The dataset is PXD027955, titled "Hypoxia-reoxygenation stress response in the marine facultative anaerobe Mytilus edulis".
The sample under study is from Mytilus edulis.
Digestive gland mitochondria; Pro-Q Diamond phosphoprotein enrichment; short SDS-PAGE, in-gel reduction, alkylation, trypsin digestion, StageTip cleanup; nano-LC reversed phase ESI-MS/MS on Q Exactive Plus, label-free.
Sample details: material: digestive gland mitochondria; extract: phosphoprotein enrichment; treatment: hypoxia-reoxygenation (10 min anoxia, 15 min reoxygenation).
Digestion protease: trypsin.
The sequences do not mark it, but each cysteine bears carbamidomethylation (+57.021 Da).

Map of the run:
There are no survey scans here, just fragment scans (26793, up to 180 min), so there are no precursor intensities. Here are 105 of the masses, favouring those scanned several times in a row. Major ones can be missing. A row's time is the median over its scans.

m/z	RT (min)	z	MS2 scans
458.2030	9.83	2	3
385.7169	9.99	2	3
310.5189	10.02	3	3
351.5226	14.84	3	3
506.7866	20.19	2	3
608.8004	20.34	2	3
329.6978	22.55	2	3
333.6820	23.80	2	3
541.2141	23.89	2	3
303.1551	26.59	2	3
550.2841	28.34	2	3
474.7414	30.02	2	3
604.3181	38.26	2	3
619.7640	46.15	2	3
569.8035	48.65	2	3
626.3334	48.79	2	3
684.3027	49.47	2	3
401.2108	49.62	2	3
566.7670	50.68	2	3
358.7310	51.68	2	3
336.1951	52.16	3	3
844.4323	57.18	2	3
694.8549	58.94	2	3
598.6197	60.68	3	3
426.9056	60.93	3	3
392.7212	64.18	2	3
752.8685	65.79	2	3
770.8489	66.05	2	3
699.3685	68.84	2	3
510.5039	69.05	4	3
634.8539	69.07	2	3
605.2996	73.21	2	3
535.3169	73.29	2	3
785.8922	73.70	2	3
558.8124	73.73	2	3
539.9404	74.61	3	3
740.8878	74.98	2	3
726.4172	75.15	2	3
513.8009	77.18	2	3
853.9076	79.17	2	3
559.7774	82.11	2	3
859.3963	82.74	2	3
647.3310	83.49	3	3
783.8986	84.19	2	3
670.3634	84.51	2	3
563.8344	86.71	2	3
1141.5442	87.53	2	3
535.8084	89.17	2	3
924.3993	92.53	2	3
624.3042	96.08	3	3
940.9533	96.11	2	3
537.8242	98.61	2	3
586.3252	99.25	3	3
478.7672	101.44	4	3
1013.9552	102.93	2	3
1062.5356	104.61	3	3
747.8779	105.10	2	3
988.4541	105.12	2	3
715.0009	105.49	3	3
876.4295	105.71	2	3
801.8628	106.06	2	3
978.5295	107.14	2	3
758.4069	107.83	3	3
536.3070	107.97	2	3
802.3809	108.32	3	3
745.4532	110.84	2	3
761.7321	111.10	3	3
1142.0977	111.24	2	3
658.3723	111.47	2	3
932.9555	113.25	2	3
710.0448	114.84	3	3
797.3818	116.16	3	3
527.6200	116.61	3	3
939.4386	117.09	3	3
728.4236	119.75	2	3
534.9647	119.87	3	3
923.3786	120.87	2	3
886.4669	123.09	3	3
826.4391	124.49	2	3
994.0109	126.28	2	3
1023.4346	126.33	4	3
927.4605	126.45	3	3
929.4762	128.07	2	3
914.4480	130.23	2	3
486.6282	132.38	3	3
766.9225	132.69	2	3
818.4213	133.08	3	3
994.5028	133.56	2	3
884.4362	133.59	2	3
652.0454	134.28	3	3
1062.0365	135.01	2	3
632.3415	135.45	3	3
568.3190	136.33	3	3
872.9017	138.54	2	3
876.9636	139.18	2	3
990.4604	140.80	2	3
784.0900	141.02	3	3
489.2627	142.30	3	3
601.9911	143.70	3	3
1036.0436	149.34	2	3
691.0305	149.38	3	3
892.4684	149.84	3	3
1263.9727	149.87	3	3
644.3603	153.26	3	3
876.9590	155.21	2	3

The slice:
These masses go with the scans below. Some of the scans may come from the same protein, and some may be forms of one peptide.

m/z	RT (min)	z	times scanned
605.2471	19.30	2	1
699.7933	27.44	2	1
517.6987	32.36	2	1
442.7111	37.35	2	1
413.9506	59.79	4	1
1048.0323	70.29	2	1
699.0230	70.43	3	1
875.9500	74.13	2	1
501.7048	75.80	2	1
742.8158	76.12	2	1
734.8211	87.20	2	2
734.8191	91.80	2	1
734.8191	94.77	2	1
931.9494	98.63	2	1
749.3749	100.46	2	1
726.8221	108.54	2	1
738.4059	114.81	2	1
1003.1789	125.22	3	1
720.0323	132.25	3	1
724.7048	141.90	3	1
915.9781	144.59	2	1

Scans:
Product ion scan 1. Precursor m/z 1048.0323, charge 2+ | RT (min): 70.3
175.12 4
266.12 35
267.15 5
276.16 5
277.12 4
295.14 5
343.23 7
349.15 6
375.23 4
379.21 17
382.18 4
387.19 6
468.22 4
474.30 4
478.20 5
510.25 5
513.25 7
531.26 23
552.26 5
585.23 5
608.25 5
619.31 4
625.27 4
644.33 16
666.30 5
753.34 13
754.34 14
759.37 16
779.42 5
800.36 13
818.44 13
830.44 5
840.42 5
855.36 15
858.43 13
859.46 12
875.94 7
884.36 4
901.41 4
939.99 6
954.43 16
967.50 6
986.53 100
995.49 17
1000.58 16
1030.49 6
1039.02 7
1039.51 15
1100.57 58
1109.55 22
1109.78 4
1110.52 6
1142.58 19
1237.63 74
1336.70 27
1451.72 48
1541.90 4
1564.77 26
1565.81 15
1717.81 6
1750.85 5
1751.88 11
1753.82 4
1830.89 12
Fragment assignments: 175.12 (y1 +R), 375.23 (y3 +VT), 474.30 (y4 +V), 818.44 (y7 +TNE), 986.53 (y9 +PA), 1100.57 (y10 +N), 1237.63 (y11 +H), 619.31 (y11^2), 1336.70 (y12 +V), 1451.72 (y13 +D), 875.94 (y15^2 +WI), 939.99 (y16^2 +K), 531.26 (b4), 644.33 (b5 +I), 759.37 (b6 +D), 858.43 (b7 +V), 995.49 (b8 +H), 1109.55 (b9 +N), 513.25 (b4-18), 840.42 (b7-18), 830.44 (a7), 967.50 (a8), 1039.02 (precursor-18^2), 1039.51 (precursor-17^2)
Putative IDs:
  TDKWIDVHNPATNEVVTR (99%)

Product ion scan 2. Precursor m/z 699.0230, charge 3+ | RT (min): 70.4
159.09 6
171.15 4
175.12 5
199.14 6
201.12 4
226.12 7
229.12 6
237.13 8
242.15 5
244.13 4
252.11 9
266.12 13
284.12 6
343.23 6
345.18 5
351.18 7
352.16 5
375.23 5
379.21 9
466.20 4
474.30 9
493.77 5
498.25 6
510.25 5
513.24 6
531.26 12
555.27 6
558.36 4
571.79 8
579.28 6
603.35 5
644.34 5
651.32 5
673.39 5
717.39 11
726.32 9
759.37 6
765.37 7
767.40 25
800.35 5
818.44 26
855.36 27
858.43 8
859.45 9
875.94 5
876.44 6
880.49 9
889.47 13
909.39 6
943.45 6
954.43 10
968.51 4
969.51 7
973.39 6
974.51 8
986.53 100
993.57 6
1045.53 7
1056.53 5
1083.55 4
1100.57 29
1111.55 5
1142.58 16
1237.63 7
Same neutral mass as scan 1, at another charge and at about the same time. The peaks in common include that scan's y1, y3, y4, y7, y9, y10, y11 and y15^2.
Fragment assignments: 175.12 (y1 +R), 375.23 (y3 +VT), 474.30 (y4 +V), 603.35 (y5 +E), 717.39 (y6 +N), 818.44 (y7 +T), 889.47 (y8 +A), 986.53 (y9 +P), 493.77 (y9^2), 1100.57 (y10 +N), 1237.63 (y11 +H), 875.94 (y15^2), 345.18 (b3 +TDK), 531.26 (b4 +W), 644.34 (b5 +I), 759.37 (b6 +D), 858.43 (b7 +V), 498.25 (b8^2 +H), 555.27 (b9^2 +N), 968.51 (y9-18), 969.51 (y9-17), 1083.55 (y10-17), 171.15 (internal-VV-28), 199.14 (internal-VV), 201.12 (internal-VT), 229.12 (internal-ID), 237.13 (internal-VH), 244.13 (internal-DK), 252.11 (internal-HN), 351.18 (internal-VHN), 352.16 (internal-DVH), 159.09 (W immonium), 876.44 (y15^2+i)
Putative IDs:
  TDKWIDVHNPATNEVVTR (99%)

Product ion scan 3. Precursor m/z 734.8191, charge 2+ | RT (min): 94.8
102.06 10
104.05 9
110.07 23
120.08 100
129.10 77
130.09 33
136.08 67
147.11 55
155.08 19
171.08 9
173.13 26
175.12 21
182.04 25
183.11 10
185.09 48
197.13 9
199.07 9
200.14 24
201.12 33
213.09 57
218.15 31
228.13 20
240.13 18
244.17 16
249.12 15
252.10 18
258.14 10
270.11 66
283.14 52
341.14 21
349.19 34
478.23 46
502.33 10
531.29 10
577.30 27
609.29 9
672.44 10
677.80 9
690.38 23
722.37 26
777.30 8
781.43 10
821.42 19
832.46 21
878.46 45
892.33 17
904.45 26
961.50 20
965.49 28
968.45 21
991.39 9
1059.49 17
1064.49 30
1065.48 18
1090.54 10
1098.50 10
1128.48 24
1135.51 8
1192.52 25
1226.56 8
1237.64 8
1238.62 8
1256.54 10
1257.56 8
Fragment assignments: 147.11 (y1 +K), 218.15 (y2 +A), 349.19 (y3 +M), 478.23 (y4 +E), 577.30 (y5 +V), 690.38 (y6 +L), 821.42 (y7 +M), 968.45 (y8 +M(ox)), 1128.48 (y9 +C), 1256.54 (y11 +GA), 213.09 (b2 +DP), 270.11 (b3 +G), 341.14 (b4 +A), 892.33 (b8), 991.39 (b9 +V), 129.10 (y1-18), 130.09 (y1-17), 200.14 (y2-18), 201.12 (y2-17), 904.45 (y8-64), 1064.49 (y9-64), 252.10 (b3-18), 185.09 (a2), 102.06 (E immonium), 104.05 (M immonium)
Putative IDs:
  DPGACM(ox)MLVEMAK (95%)

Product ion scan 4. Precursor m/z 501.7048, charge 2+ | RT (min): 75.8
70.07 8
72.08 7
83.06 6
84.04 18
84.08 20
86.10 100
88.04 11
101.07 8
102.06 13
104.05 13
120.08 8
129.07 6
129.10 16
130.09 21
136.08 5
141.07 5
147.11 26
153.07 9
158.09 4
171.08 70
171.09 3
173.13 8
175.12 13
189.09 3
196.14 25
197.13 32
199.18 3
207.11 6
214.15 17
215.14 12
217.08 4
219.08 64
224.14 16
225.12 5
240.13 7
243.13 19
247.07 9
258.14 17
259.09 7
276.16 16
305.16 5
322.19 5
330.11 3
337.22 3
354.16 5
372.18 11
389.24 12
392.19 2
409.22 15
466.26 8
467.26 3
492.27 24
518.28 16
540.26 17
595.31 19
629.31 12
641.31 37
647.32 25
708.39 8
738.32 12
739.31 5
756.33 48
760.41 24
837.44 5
Fragment assignments: 175.12 (y1 +R), 322.19 (y2 +F), 409.22 (y3 +S), 540.26 (y4 +M), 641.31 (y5 +T), 756.33 (y6 +D), 247.07 (b2 +DM), 158.09 (y1-17), 305.16 (y2-17), 392.19 (y3-17), 738.32 (y6-18), 739.31 (y6-17), 88.04 (a1), 219.08 (a2), 104.05 (M immonium), 120.08 (F immonium)
Putative IDs:
  DMDTMSFR (99%)

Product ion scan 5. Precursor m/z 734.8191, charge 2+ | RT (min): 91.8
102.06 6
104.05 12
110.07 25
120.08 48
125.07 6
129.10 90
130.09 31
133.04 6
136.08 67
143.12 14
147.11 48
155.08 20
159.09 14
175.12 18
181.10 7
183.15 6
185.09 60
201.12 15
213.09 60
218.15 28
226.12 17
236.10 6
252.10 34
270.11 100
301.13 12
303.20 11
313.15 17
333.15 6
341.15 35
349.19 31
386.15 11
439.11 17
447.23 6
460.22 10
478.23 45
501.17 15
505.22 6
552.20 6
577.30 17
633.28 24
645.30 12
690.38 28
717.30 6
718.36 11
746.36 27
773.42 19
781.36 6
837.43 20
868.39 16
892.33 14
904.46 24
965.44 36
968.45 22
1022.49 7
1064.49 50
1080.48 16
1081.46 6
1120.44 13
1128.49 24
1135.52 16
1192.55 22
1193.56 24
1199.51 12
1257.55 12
The same precursor as scan 3, but 3 min earlier. A modification may sit on another residue here, which would move the fragments between the two sites. Recurring here: scan 3's y1, y2, y3, y4, y5, y6, y8 and y9.
Fragment assignments: 147.11 (y1 +K), 218.15 (y2 +A), 349.19 (y3 +M), 478.23 (y4 +E), 577.30 (y5 +V), 690.38 (y6 +L), 968.45 (y8 +MM(ox)), 1128.49 (y9 +C), 1199.51 (y10 +A), 213.09 (b2 +DP), 270.11 (b3 +G), 341.15 (b4 +A), 501.17 (b5 +C), 892.33 (b8 +MM(ox)L), 1120.44 (b10 +VE), 129.10 (y1-18), 130.09 (y1-17), 201.12 (y2-17), 460.22 (y4-18), 773.42 (y7-64), 904.46 (y8-64), 1064.49 (y9-64), 1135.52 (y10-64), 1192.55 (y11-64), 252.10 (b3-18), 185.09 (a2), 313.15 (a4), 155.08 (internal-PG), 226.12 (internal-PGA), 386.15 (internal-PGAC), 439.11 (internal-CMM(ox)), 552.20 (internal-CMM(ox)L), 102.06 (E immonium), 104.05 (M immonium), 133.04 (C(cam) immonium), 1193.56 (y11-64+i)
Putative IDs:
  DPGACMM(ox)LVEMAK (90%)
  DPGACM(ox)MLVEMAK (5%)
Likely co-fragmented peptide: HYGFQLYQSDPSGNYGGWK, charge 3, m/z 735.33; its peaks: 301.13 (b2), 447.23 (y4), 505.22 (b4), 633.28 (b5), 746.36 (b6), 781.36 (y7), 868.39 (y8), 965.44 (y9), 1080.48 (y10)

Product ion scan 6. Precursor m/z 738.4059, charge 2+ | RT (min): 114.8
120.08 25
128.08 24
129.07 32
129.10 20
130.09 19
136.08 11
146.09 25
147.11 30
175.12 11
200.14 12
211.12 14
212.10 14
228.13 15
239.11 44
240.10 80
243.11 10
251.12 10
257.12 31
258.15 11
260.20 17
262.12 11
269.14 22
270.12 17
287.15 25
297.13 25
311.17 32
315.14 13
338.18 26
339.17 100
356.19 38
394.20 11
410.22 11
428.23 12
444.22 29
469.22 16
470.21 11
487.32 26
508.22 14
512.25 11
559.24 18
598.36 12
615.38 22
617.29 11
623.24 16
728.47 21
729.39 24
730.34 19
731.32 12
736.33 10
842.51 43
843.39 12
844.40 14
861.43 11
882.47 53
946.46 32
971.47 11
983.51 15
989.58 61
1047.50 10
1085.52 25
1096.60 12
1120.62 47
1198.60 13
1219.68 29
Fragment assignments: 147.11 (y1 +K), 260.20 (y2 +I), 487.32 (y4 +NL), 615.38 (y5 +Q), 728.47 (y6 +L), 842.51 (y7 +N), 989.58 (y8 +F), 1120.62 (y9 +M), 1219.68 (y10 +V), 257.12 (b2 +QQ), 356.19 (b3 +V), 861.43 (b7), 129.10 (y1-18), 130.09 (y1-17), 598.36 (y5-17), 239.11 (b2-18), 240.10 (b2-17), 338.18 (b3-18), 339.17 (b3-17), 469.22 (b4-18), 470.21 (b4-17), 731.32 (b6-17), 844.40 (b7-17), 971.47 (b8-18), 1085.52 (b9-18), 1198.60 (b10-18), 200.14 (internal-QV-28), 228.13 (internal-QV), 243.11 (internal-QN), 262.12 (internal-FN), 120.08 (F immonium)
Putative IDs:
  QQVMFNLQNLIK (99%)

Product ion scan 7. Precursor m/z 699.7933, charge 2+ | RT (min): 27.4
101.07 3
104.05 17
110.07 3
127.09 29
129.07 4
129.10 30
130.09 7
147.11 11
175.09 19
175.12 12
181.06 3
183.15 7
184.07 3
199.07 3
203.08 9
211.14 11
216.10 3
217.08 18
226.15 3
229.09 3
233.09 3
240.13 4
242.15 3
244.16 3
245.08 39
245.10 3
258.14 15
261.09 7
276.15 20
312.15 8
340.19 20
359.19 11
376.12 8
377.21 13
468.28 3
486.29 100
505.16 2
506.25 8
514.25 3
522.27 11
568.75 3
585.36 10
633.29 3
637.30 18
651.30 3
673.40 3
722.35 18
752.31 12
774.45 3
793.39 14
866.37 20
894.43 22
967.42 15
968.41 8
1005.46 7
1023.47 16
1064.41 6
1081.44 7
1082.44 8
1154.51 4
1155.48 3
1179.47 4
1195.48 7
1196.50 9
Fragment assignments: 147.11 (y1 +K), 522.27 (y4 +SCK), 651.30 (y5 +E), 722.35 (y6 +A), 793.39 (y7 +A), 894.43 (y8 +T), 1023.47 (y9 +E), 1154.51 (y10 +M), 245.08 (b2 +DE), 376.12 (b3 +M), 505.16 (b4 +E), 129.10 (y1-18), 130.09 (y1-17), 1005.46 (y9-18), 568.75 (y10-18^2), 217.08 (a2), 104.05 (M immonium)
Putative IDs:
  DEMETAAESCKK (90%)

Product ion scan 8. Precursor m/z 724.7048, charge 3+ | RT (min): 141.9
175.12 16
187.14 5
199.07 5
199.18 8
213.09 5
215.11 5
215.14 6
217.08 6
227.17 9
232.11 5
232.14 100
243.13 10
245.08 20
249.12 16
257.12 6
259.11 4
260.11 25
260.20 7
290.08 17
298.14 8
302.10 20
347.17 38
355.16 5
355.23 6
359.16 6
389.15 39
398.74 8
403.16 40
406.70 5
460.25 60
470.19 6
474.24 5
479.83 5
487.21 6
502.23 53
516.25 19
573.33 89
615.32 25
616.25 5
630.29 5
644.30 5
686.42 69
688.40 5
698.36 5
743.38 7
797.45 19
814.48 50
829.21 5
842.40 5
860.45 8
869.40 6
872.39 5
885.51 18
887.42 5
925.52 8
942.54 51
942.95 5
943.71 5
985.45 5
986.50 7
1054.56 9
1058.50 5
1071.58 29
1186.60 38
Fragment assignments: 175.12 (y1 +R), 232.14 (y2 +G), 347.17 (y3 +D), 460.25 (y4 +L), 573.33 (y5 +L), 686.42 (y6 +L), 814.48 (y7 +Q), 885.51 (y8 +A), 942.54 (y9 +G), 1071.58 (y10 +E), 1186.60 (y11 +D), 260.11 (b2 +VC), 403.16 (b3 +E(me)), 516.25 (b4 +L), 615.32 (b5 +V), 743.38 (b6 +Q), 887.42 (b8 +SG), 986.50 (b9 +V), 215.11 (y2-17), 797.45 (y7-17), 398.74 (y7-18^2), 925.52 (y9-17), 1054.56 (y10-17), 199.18 (internal-LL-28), 217.08 (internal-DE-28), 227.17 (internal-LL), 245.08 (internal-DE), 257.12 (internal-GAQ), 302.10 (internal-DEG), 355.23 (internal-QLL), 359.16 (internal-SGVD)
Putative IDs:
  VCE(me)LVQSGVDEGAQLLLDGR (85%)
  none of these (15%)

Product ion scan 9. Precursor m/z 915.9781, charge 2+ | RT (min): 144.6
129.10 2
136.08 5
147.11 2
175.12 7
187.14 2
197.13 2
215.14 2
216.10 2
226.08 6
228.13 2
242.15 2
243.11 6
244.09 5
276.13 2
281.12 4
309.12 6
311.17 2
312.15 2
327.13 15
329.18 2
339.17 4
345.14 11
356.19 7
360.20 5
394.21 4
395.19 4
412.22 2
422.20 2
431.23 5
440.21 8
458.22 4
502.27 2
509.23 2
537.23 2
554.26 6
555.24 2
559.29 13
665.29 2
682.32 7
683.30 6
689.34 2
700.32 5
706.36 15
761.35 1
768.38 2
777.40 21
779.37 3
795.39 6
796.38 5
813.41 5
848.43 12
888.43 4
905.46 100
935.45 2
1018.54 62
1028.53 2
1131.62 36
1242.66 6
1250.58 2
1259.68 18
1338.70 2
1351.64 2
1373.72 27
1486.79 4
Fragment assignments: 175.12 (y1 +R), 360.20 (y3 +GQ), 431.23 (y4 +A), 502.27 (y5 +A), 559.29 (y6 +G), 706.36 (y7 +F), 777.40 (y8 +A), 848.43 (y9 +A), 905.46 (y10 +G), 1018.54 (y11 +I), 1131.62 (y12 +L), 1259.68 (y13 +Q), 1373.72 (y14 +N), 1486.79 (y15 +L), 244.09 (b2 +EN), 345.14 (b3 +T), 458.22 (b4 +L), 700.32 (b6 +NQ), 813.41 (b7 +L), 689.34 (y7-17), 888.43 (y10-17), 1242.66 (y13-17), 226.08 (b2-18), 327.13 (b3-18), 440.21 (b4-18), 554.26 (b5-18), 555.24 (b5-17), 682.32 (b6-18), 683.30 (b6-17), 795.39 (b7-18), 796.38 (b7-17), 216.10 (a2), 187.14 (internal-TL-28), 197.13 (internal-TL-18), 215.14 (internal-TL), 228.13 (internal-LN), 242.15 (internal-QL), 243.11 (internal-NQ), 276.13 (internal-AFG), 311.17 (internal-NTL-18), 329.18 (internal-NTL), 356.19 (internal-LNQ)
Putative IDs:
  ENTLNQLIGAAFGAAGQR (99%)

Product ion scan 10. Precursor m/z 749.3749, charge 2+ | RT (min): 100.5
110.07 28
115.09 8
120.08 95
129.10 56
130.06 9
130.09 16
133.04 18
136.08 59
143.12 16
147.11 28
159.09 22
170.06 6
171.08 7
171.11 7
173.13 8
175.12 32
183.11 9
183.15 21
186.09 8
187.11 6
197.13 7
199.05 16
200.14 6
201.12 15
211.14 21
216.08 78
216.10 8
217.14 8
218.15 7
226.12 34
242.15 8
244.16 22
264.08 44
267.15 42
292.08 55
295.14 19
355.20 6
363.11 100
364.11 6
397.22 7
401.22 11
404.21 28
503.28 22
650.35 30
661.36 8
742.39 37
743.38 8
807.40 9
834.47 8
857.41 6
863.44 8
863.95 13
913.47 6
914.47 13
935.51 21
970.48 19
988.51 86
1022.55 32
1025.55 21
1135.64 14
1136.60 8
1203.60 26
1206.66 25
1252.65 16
Fragment assignments: 147.11 (y1 +K), 218.15 (y2 +A), 404.21 (y4 +GE), 503.28 (y5 +V), 650.35 (y6 +F), 834.47 (y8 +AI), 935.51 (y9 +T), 1022.55 (y10 +S), 1135.64 (y11 +L), 1206.66 (y12 +A), 292.08 (b2 +CM), 363.11 (b3 +A), 129.10 (y1-18), 130.09 (y1-17), 200.14 (y2-18), 201.12 (y2-17), 133.04 (a1), 264.08 (a2), 120.08 (F immonium)
Putative IDs:
  CMALSTAIFVGEAK (99%)

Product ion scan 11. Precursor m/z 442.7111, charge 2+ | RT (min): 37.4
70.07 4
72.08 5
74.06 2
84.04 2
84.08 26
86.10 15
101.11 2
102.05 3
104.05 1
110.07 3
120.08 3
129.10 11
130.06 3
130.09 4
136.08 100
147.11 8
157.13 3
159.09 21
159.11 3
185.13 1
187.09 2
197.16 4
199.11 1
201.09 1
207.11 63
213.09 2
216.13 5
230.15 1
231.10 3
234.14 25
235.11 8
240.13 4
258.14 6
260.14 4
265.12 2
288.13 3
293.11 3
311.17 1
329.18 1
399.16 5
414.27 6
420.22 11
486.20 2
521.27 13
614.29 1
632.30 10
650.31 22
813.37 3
Fragment assignments: 147.11 (y1 +K), 234.14 (y2 +S), 420.22 (y3 +W), 521.27 (y4 +T), 650.31 (y5 +E), 813.37 (y6 +Y), 235.11 (b2 +AY), 129.10 (y1-18), 130.09 (y1-17), 216.13 (y2-18), 632.30 (y5-18), 207.11 (a2), 213.09 (internal-ET-18), 231.10 (internal-ET), 260.14 (internal-TW-28), 265.12 (internal-YE-28), 288.13 (internal-TW), 293.11 (internal-YE), 74.06 (T immonium), 84.04 (E-18 immonium), 84.08 (K-17 immonium), 101.11 (K immonium), 102.05 (E immonium), 136.08 (Y immonium), 159.09 (W immonium)
Putative IDs:
  AYETWSK (99%)

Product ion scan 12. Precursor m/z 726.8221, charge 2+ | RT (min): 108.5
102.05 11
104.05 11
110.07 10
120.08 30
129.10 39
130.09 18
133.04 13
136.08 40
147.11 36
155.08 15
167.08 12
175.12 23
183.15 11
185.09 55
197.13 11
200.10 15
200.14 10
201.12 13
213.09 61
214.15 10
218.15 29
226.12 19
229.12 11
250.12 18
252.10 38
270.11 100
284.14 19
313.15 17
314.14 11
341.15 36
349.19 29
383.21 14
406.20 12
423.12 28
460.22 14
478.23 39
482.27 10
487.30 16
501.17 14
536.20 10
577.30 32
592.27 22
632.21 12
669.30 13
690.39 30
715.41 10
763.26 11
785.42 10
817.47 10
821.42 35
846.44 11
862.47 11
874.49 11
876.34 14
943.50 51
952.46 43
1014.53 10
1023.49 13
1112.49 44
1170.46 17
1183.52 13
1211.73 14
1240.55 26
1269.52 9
Compared with scan 3, the neutral mass is about 15.99 Da lighter. Recurring here: scan 3's b4, y1, y2, y3, y4, y5, y6 and y7. Moved by the same mass: scan 3's b8 to 876.34, y8 to 952.46, y9 to 1112.49, y11 to 1240.55.
Fragment assignments: 147.11 (y1 +K), 218.15 (y2 +A), 349.19 (y3 +M), 478.23 (y4 +E), 577.30 (y5 +V), 690.39 (y6 +L), 821.42 (y7 +M), 952.46 (y8 +M), 1112.49 (y9 +C), 1183.52 (y10 +A), 592.27 (y10^2), 1240.55 (y11 +G), 669.30 (y12^2 +P), 213.09 (b2 +DP), 270.11 (b3 +G), 341.15 (b4 +A), 501.17 (b5 +C), 632.21 (b6 +M), 763.26 (b7 +M), 876.34 (b8 +L), 129.10 (y1-18), 130.09 (y1-17), 200.14 (y2-18), 201.12 (y2-17), 460.22 (y4-18), 252.10 (b3-18), 185.09 (a2), 313.15 (a4), 155.08 (internal-PG), 226.12 (internal-PGA), 229.12 (internal-VE), 423.12 (internal-CMM), 536.20 (internal-CMML), 102.05 (E immonium), 104.05 (M immonium), 133.04 (C(cam) immonium)
Putative IDs:
  DPGACMMLVEMAK (99%)
Likely co-fragmented peptide: AQNLPWVVVGDENYGEGSSR, charge 3, m/z 726.35; its peaks: 175.12 (y1), 200.10 (b2), 314.14 (b3), 406.20 (y4), 1170.46 (y11), 1269.52 (y12)

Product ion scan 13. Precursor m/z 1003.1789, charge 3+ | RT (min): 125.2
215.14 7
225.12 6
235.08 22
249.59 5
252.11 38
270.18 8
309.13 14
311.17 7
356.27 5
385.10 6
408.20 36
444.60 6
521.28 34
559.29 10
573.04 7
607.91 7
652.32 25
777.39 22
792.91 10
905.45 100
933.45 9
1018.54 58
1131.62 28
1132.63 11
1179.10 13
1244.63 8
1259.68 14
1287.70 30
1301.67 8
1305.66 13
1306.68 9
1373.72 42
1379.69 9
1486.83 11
Compared with scan 9, this peptide measures about 1176.57 Da heavier. Shared peaks include that scan's y6, y8, y10, y11, y12, y13 and y14.
Fragment assignments: 559.29 (y6), 777.39 (y8 +AF), 905.45 (y10 +GA), 1018.54 (y11 +I), 1131.62 (y12 +L), 1259.68 (y13 +Q), 1373.72 (y14 +N), 252.11 (b2 +NH), 309.13 (b3 +G), 408.20 (b4 +V), 521.28 (b5 +I), 652.32 (b6 +M), 235.08 (b2-17), 1244.63 (b24-18^2), 215.14 (internal-TL), 270.18 (internal-GVI)
Putative IDs:
  NHGVIMPDANKENTLNQLIGAAFGAAGQR (90%)

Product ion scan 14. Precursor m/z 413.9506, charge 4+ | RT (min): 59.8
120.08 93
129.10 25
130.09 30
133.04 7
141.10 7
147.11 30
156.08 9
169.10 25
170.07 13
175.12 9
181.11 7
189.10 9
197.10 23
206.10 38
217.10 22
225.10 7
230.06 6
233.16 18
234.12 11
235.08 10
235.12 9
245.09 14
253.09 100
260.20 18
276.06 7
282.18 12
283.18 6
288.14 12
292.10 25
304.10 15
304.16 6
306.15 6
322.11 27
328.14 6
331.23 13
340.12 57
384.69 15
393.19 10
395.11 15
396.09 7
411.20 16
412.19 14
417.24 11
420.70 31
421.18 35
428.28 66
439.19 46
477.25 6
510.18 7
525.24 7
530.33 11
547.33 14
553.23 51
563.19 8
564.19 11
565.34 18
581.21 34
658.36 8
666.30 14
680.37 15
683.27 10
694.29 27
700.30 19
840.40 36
Fragment assignments: 147.11 (y1 +K), 260.20 (y2 +I), 331.23 (y3 +A), 428.28 (y4 +P), 565.34 (y5 +H), 283.18 (y5^2), 680.37 (y6 +D), 840.40 (y7 +C), 420.70 (y7^2), 477.25 (y8^2 +I), 253.09 (b2 +HD), 340.12 (b3 +S), 439.19 (b4 +V), 553.23 (b5 +N), 700.30 (b6 +F), 129.10 (y1-18), 130.09 (y1-17), 412.19 (y7-17^2), 235.08 (b2-18), 322.11 (b3-18), 421.18 (b4-18), 683.27 (b6-17), 225.10 (a2), 411.20 (a4), 525.24 (a5), 141.10 (internal-PA-28), 169.10 (internal-PA), 235.12 (internal-HP), 276.06 (internal-CD), 282.18 (internal-PAI), 306.15 (internal-HPA), 120.08 (F immonium), 133.04 (C(cam) immonium)
Putative IDs:
  HDSVNFICDHPAIK (99%)

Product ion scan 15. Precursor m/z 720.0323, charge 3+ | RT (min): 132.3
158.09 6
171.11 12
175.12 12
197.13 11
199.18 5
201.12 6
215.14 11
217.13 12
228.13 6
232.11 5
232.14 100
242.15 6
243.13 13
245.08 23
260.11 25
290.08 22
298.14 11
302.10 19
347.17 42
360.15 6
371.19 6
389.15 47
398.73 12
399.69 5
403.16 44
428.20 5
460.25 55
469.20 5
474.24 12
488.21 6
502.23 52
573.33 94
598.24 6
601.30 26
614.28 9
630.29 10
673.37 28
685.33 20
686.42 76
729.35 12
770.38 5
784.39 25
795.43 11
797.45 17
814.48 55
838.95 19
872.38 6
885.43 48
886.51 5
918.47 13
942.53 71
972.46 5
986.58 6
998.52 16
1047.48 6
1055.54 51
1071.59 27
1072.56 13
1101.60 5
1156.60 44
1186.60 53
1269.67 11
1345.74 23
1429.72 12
Relative to scan 8, this peptide measures about 14.02 Da lighter. The peaks in common include scan 8's y2, y3, y4, y5, y6, y7, y9 and y11. Shifted by that mass: that scan's b3 to 389.15, b4 to 502.23, b5 to 601.30, b6 to 729.35.
Fragment assignments: 175.12 (y1 +R), 232.14 (y2 +G), 347.17 (y3 +D), 460.25 (y4 +L), 573.33 (y5 +L), 686.42 (y6 +L), 814.48 (y7 +Q), 942.53 (y9 +GA), 1186.60 (y11 +DE), 1429.72 (y14 +SGV), 260.11 (b2 +VC), 389.15 (b3 +E), 502.23 (b4 +L), 601.30 (b5 +V), 729.35 (b6 +Q), 158.09 (y1-17), 797.45 (y7-17), 398.73 (y7-18^2), 474.24 (a4), 215.14 (internal-EL-28), 228.13 (internal-VQ), 242.15 (internal-QL), 243.13 (internal-EL), 245.08 (internal-DE), 290.08 (internal-CE), 302.10 (internal-DEG), 403.16 (internal-CEL)
Putative IDs:
  VCELVQSGVDEGAQLLLDGR (99%)

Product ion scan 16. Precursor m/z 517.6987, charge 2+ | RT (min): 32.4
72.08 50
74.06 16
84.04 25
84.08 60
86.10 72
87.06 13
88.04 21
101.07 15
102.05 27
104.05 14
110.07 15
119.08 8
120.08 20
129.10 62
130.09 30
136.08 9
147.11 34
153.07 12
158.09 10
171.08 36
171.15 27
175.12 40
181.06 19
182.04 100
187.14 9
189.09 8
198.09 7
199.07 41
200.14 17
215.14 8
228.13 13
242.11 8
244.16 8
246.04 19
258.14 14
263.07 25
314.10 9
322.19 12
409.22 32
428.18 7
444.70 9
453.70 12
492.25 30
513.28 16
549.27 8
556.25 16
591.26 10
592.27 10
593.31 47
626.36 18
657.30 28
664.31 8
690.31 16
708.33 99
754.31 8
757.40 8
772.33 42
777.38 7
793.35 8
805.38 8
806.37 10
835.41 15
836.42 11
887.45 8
Relative to scan 4, this peptide measures about 31.99 Da heavier. The peaks in common include that scan's y1, y2 and y3.
Fragment assignments: 175.12 (y1 +R), 322.19 (y2 +F), 409.22 (y3 +S), 556.25 (y4 +M(ox)), 657.30 (y5 +T), 772.33 (y6 +D), 263.07 (b2 +DM(ox)), 158.09 (y1-17), 492.25 (y4-64), 593.31 (y5-64), 708.33 (y6-64), 754.31 (y6-18), 199.07 (b2-64), 314.10 (b3-64), 88.04 (a1), 74.06 (T immonium), 104.05 (M immonium), 120.08 (F immonium)
Putative IDs:
  DM(ox)DTM(ox)SFR (99%)

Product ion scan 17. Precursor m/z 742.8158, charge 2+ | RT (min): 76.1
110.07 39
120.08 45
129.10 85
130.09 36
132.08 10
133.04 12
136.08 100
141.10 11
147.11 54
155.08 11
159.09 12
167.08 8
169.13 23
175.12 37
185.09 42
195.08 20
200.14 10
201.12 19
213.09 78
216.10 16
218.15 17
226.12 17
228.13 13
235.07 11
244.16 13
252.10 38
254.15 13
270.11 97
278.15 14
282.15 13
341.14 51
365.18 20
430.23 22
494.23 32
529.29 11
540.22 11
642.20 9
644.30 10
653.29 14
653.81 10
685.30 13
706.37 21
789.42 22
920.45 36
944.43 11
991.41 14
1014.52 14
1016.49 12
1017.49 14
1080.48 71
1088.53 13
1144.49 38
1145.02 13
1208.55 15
Relative to scan 3, this peptide measures about 15.99 Da heavier. Shared peaks include that scan's b2, b3, b4, b9, y1 and y2. Shifted by that mass: that scan's y3 to 365.18, y4 to 494.23, y6 to 706.37, y9 to 1144.49.
Fragment assignments: 147.11 (y1 +K), 218.15 (y2 +A), 365.18 (y3 +M(ox)), 494.23 (y4 +E), 706.37 (y6 +LV), 1144.49 (y9 +CMM(ox)), 685.30 (y12^2 +PGA), 213.09 (b2 +DP), 270.11 (b3 +G), 341.14 (b4 +A), 991.41 (b9), 129.10 (y1-18), 130.09 (y1-17), 200.14 (y2-18), 201.12 (y2-17), 430.23 (y4-64), 789.42 (y7-64), 920.45 (y8-64), 1080.48 (y9-64), 1208.55 (y11-64), 195.08 (b2-18), 252.10 (b3-18), 185.09 (a2), 155.08 (internal-PG), 133.04 (C(cam) immonium)
Putative IDs:
  DPGACMM(ox)LVEM(ox)AK (60%)
  DPGACM(ox)MLVEM(ox)AK (40%)

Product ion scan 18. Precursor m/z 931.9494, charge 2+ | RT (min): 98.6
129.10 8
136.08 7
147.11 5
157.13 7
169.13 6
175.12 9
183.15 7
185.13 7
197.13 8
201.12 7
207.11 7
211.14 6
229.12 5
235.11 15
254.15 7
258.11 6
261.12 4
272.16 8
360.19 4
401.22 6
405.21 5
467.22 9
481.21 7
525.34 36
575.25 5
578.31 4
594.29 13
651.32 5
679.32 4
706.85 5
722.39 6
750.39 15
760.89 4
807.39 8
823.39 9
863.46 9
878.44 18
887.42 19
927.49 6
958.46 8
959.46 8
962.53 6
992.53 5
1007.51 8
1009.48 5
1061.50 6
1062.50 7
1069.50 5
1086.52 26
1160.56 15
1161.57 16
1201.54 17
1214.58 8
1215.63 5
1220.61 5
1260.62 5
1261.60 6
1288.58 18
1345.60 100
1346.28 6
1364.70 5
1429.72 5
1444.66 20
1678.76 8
Fragment assignments: 175.12 (y1 +R), 467.22 (y3 +YE), 887.42 (y7), 958.46 (y8 +A), 1086.52 (y9 +Q), 1201.54 (y10 +D), 1288.58 (y11 +S), 1345.60 (y12 +G), 1444.66 (y13 +V), 1678.76 (y15 +SF), 185.13 (b2 +AI), 272.16 (b3 +S), 1069.50 (y9-17), 254.15 (b3-18), 401.22 (b4-18), 157.13 (a2), 201.12 (internal-IS), 207.11 (internal-SF-28), 235.11 (internal-SF), 136.08 (Y immonium), 959.46 (y8+i)
Putative IDs:
  AISFVGSDQAGSYIYER (99%)

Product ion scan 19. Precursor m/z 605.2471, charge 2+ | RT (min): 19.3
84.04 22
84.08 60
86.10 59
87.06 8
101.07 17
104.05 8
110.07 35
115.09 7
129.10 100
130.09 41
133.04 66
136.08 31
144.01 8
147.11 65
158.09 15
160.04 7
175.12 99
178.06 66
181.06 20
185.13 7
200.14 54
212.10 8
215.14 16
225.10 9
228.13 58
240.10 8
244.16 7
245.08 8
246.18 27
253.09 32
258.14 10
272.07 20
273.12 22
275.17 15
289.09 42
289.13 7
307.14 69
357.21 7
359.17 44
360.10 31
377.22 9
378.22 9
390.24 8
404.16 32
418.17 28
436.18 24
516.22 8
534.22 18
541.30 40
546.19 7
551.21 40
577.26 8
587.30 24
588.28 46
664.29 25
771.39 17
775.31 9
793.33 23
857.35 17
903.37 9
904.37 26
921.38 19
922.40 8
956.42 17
Fragment assignments: 175.12 (y1 +R), 258.14 (b2 +KE), 516.22 (b4 +EE), 158.09 (y1-17), 84.04 (E-18 immonium), 84.08 (K-17 immonium), 87.06 (N immonium), 133.04 (C(cam) immonium)
Putative IDs:
  KEEECDENR with an M+1 precursor (25%)
  none of these (75%)

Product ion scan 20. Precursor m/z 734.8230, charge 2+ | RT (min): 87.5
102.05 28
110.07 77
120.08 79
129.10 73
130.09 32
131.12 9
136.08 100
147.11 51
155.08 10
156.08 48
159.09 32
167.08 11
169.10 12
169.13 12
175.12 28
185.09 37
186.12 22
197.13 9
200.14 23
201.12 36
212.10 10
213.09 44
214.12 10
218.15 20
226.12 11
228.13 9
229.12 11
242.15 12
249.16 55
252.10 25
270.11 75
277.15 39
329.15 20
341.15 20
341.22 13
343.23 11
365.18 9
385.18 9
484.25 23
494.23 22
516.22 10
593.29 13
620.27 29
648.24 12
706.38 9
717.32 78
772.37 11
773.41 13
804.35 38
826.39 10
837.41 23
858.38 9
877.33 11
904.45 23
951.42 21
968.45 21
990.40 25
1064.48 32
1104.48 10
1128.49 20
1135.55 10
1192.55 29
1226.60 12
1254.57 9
Same precursor as scan 3, but 7 min earlier. A modification may sit on another residue here, which would move the fragments between the two sites. Recurring here: that scan's b2, b3, b4, y1, y2, y8 and y9.
Fragment assignments: 147.11 (y1 +K), 218.15 (y2 +A), 365.18 (y3 +M(ox)), 494.23 (y4 +E), 593.29 (y5 +V), 706.38 (y6 +L), 837.41 (y7 +M), 968.45 (y8 +M), 1128.49 (y9 +C), 213.09 (b2 +DP), 270.11 (b3 +G), 341.15 (b4 +A), 129.10 (y1-18), 130.09 (y1-17), 200.14 (y2-18), 201.12 (y2-17), 951.42 (y8-17), 1192.55 (y11-64), 620.27 (y11-17^2), 252.10 (b3-18), 185.09 (a2), 226.12 (internal-PGA), 102.05 (E immonium)
Putative IDs:
  DPGACMMLVEM(ox)AK (90%)

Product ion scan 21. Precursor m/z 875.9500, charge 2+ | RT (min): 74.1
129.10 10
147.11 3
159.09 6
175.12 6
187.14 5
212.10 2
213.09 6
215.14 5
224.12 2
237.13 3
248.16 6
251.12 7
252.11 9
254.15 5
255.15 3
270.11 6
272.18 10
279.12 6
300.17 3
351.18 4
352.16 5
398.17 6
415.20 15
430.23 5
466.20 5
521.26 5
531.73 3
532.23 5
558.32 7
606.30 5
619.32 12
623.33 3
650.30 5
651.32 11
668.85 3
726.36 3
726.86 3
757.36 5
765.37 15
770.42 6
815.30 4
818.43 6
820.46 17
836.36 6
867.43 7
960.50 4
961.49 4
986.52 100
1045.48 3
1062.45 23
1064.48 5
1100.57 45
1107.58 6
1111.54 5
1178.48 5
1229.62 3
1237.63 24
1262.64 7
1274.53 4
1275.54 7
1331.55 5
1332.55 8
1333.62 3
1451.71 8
Relative to scan 2, the neutral mass is about 344.16 Da lighter. Shared peaks include that scan's y1, y7, y9, y10 and y11. Moved by the same mass: scan 2's b6 to 415.20 (b3 here).
Fragment assignments: 175.12 (y1 +R), 818.43 (y7), 986.52 (y9 +PA), 1100.57 (y10 +N), 1237.63 (y11 +H), 619.32 (y11^2), 668.85 (y12^2 +V), 1451.71 (y13 +D), 726.36 (y13^2), 300.17 (b2 +WI), 415.20 (b3 +D), 651.32 (b5 +VH), 765.37 (b6 +N), 272.18 (a2), 623.33 (a5), 867.43 (precursor-17^2), 212.10 (internal-NP), 237.13 (internal-VH), 252.11 (internal-HN), 351.18 (internal-VHN), 352.16 (internal-DVH), 466.20 (internal-DVHN), 159.09 (W immonium), 726.86 (y13^2+i)
Putative IDs:
  WIDVHNPATNEVVTR (99%)

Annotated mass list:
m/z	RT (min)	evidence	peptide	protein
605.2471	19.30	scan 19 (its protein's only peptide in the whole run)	KEEECDENR with an M+1 precursor (only a guess)	MYO1 (A0A8S3PQE2), if the peptide is right (rests on one peptide)
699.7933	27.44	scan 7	DEMETAAESCKK	methylmalonate-semialdehyde dehydrogenase (CoA acylating) (A0A8S3QX71)
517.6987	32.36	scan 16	DM(ox)DTM(ox)SFR	methylmalonate-semialdehyde dehydrogenase (CoA acylating) (A0A8S3QX71)
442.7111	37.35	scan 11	AYETWSK	methylmalonate-semialdehyde dehydrogenase (CoA acylating) (A0A8S3QX71)
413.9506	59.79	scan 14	HDSVNFICDHPAIK	methylmalonate-semialdehyde dehydrogenase (CoA acylating) (A0A8S3QX71)
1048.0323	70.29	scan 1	TDKWIDVHNPATNEVVTR	a variant or close relative of methylmalonate-semialdehyde dehydrogenase (CoA acylating) (A0A8S3QX71)
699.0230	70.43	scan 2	TDKWIDVHNPATNEVVTR	a variant or close relative of methylmalonate-semialdehyde dehydrogenase (CoA acylating) (A0A8S3QX71)
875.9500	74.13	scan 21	WIDVHNPATNEVVTR	a variant or close relative of methylmalonate-semialdehyde dehydrogenase (CoA acylating) (A0A8S3QX71)
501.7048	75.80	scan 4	DMDTMSFR	methylmalonate-semialdehyde dehydrogenase (CoA acylating) (A0A8S3QX71)
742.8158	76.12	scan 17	DPGACMM(ox)LVEM(ox)AK (site uncertain)	methylmalonate-semialdehyde dehydrogenase (CoA acylating) (A0A8S3QX71)
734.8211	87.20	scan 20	DPGACMMLVEM(ox)AK	methylmalonate-semialdehyde dehydrogenase (CoA acylating) (A0A8S3QX71)
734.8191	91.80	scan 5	DPGACMM(ox)LVEMAK (site uncertain)	methylmalonate-semialdehyde dehydrogenase (CoA acylating) (A0A8S3QX71)
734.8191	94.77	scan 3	DPGACM(ox)MLVEMAK	methylmalonate-semialdehyde dehydrogenase (CoA acylating) (A0A8S3QX71)
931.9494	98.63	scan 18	AISFVGSDQAGSYIYER	methylmalonate-semialdehyde dehydrogenase (CoA acylating) (A0A8S3QX71)
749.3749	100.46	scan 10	CMALSTAIFVGEAK	methylmalonate-semialdehyde dehydrogenase (CoA acylating) (A0A8S3QX71)
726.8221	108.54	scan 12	DPGACMMLVEMAK	methylmalonate-semialdehyde dehydrogenase (CoA acylating) (A0A8S3QX71)
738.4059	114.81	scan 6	QQVMFNLQNLIK	methylmalonate-semialdehyde dehydrogenase (CoA acylating) (A0A8S3QX71)
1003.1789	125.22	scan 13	NHGVIMPDANKENTLNQLIGAAFGAAGQR	methylmalonate-semialdehyde dehydrogenase (CoA acylating) (A0A8S3QX71)
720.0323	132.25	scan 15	VCELVQSGVDEGAQLLLDGR	methylmalonate-semialdehyde dehydrogenase (CoA acylating) (A0A8S3QX71)
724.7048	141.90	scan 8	VCE(me)LVQSGVDEGAQLLLDGR	methylmalonate-semialdehyde dehydrogenase (CoA acylating) (A0A8S3QX71)
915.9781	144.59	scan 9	ENTLNQLIGAAFGAAGQR	methylmalonate-semialdehyde dehydrogenase (CoA acylating) (A0A8S3QX71)

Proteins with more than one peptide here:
- Scans 1, 2, 3, 4, 5, 6, 7, 8, 9, 10, 11, 12, 13, 14, 15, 16, 17, 18, 20 and 21: 13 peptides of methylmalonate-semialdehyde dehydrogenase (CoA acylating) (MEDL_13616, A0A8S3QX71) or of its close relatives.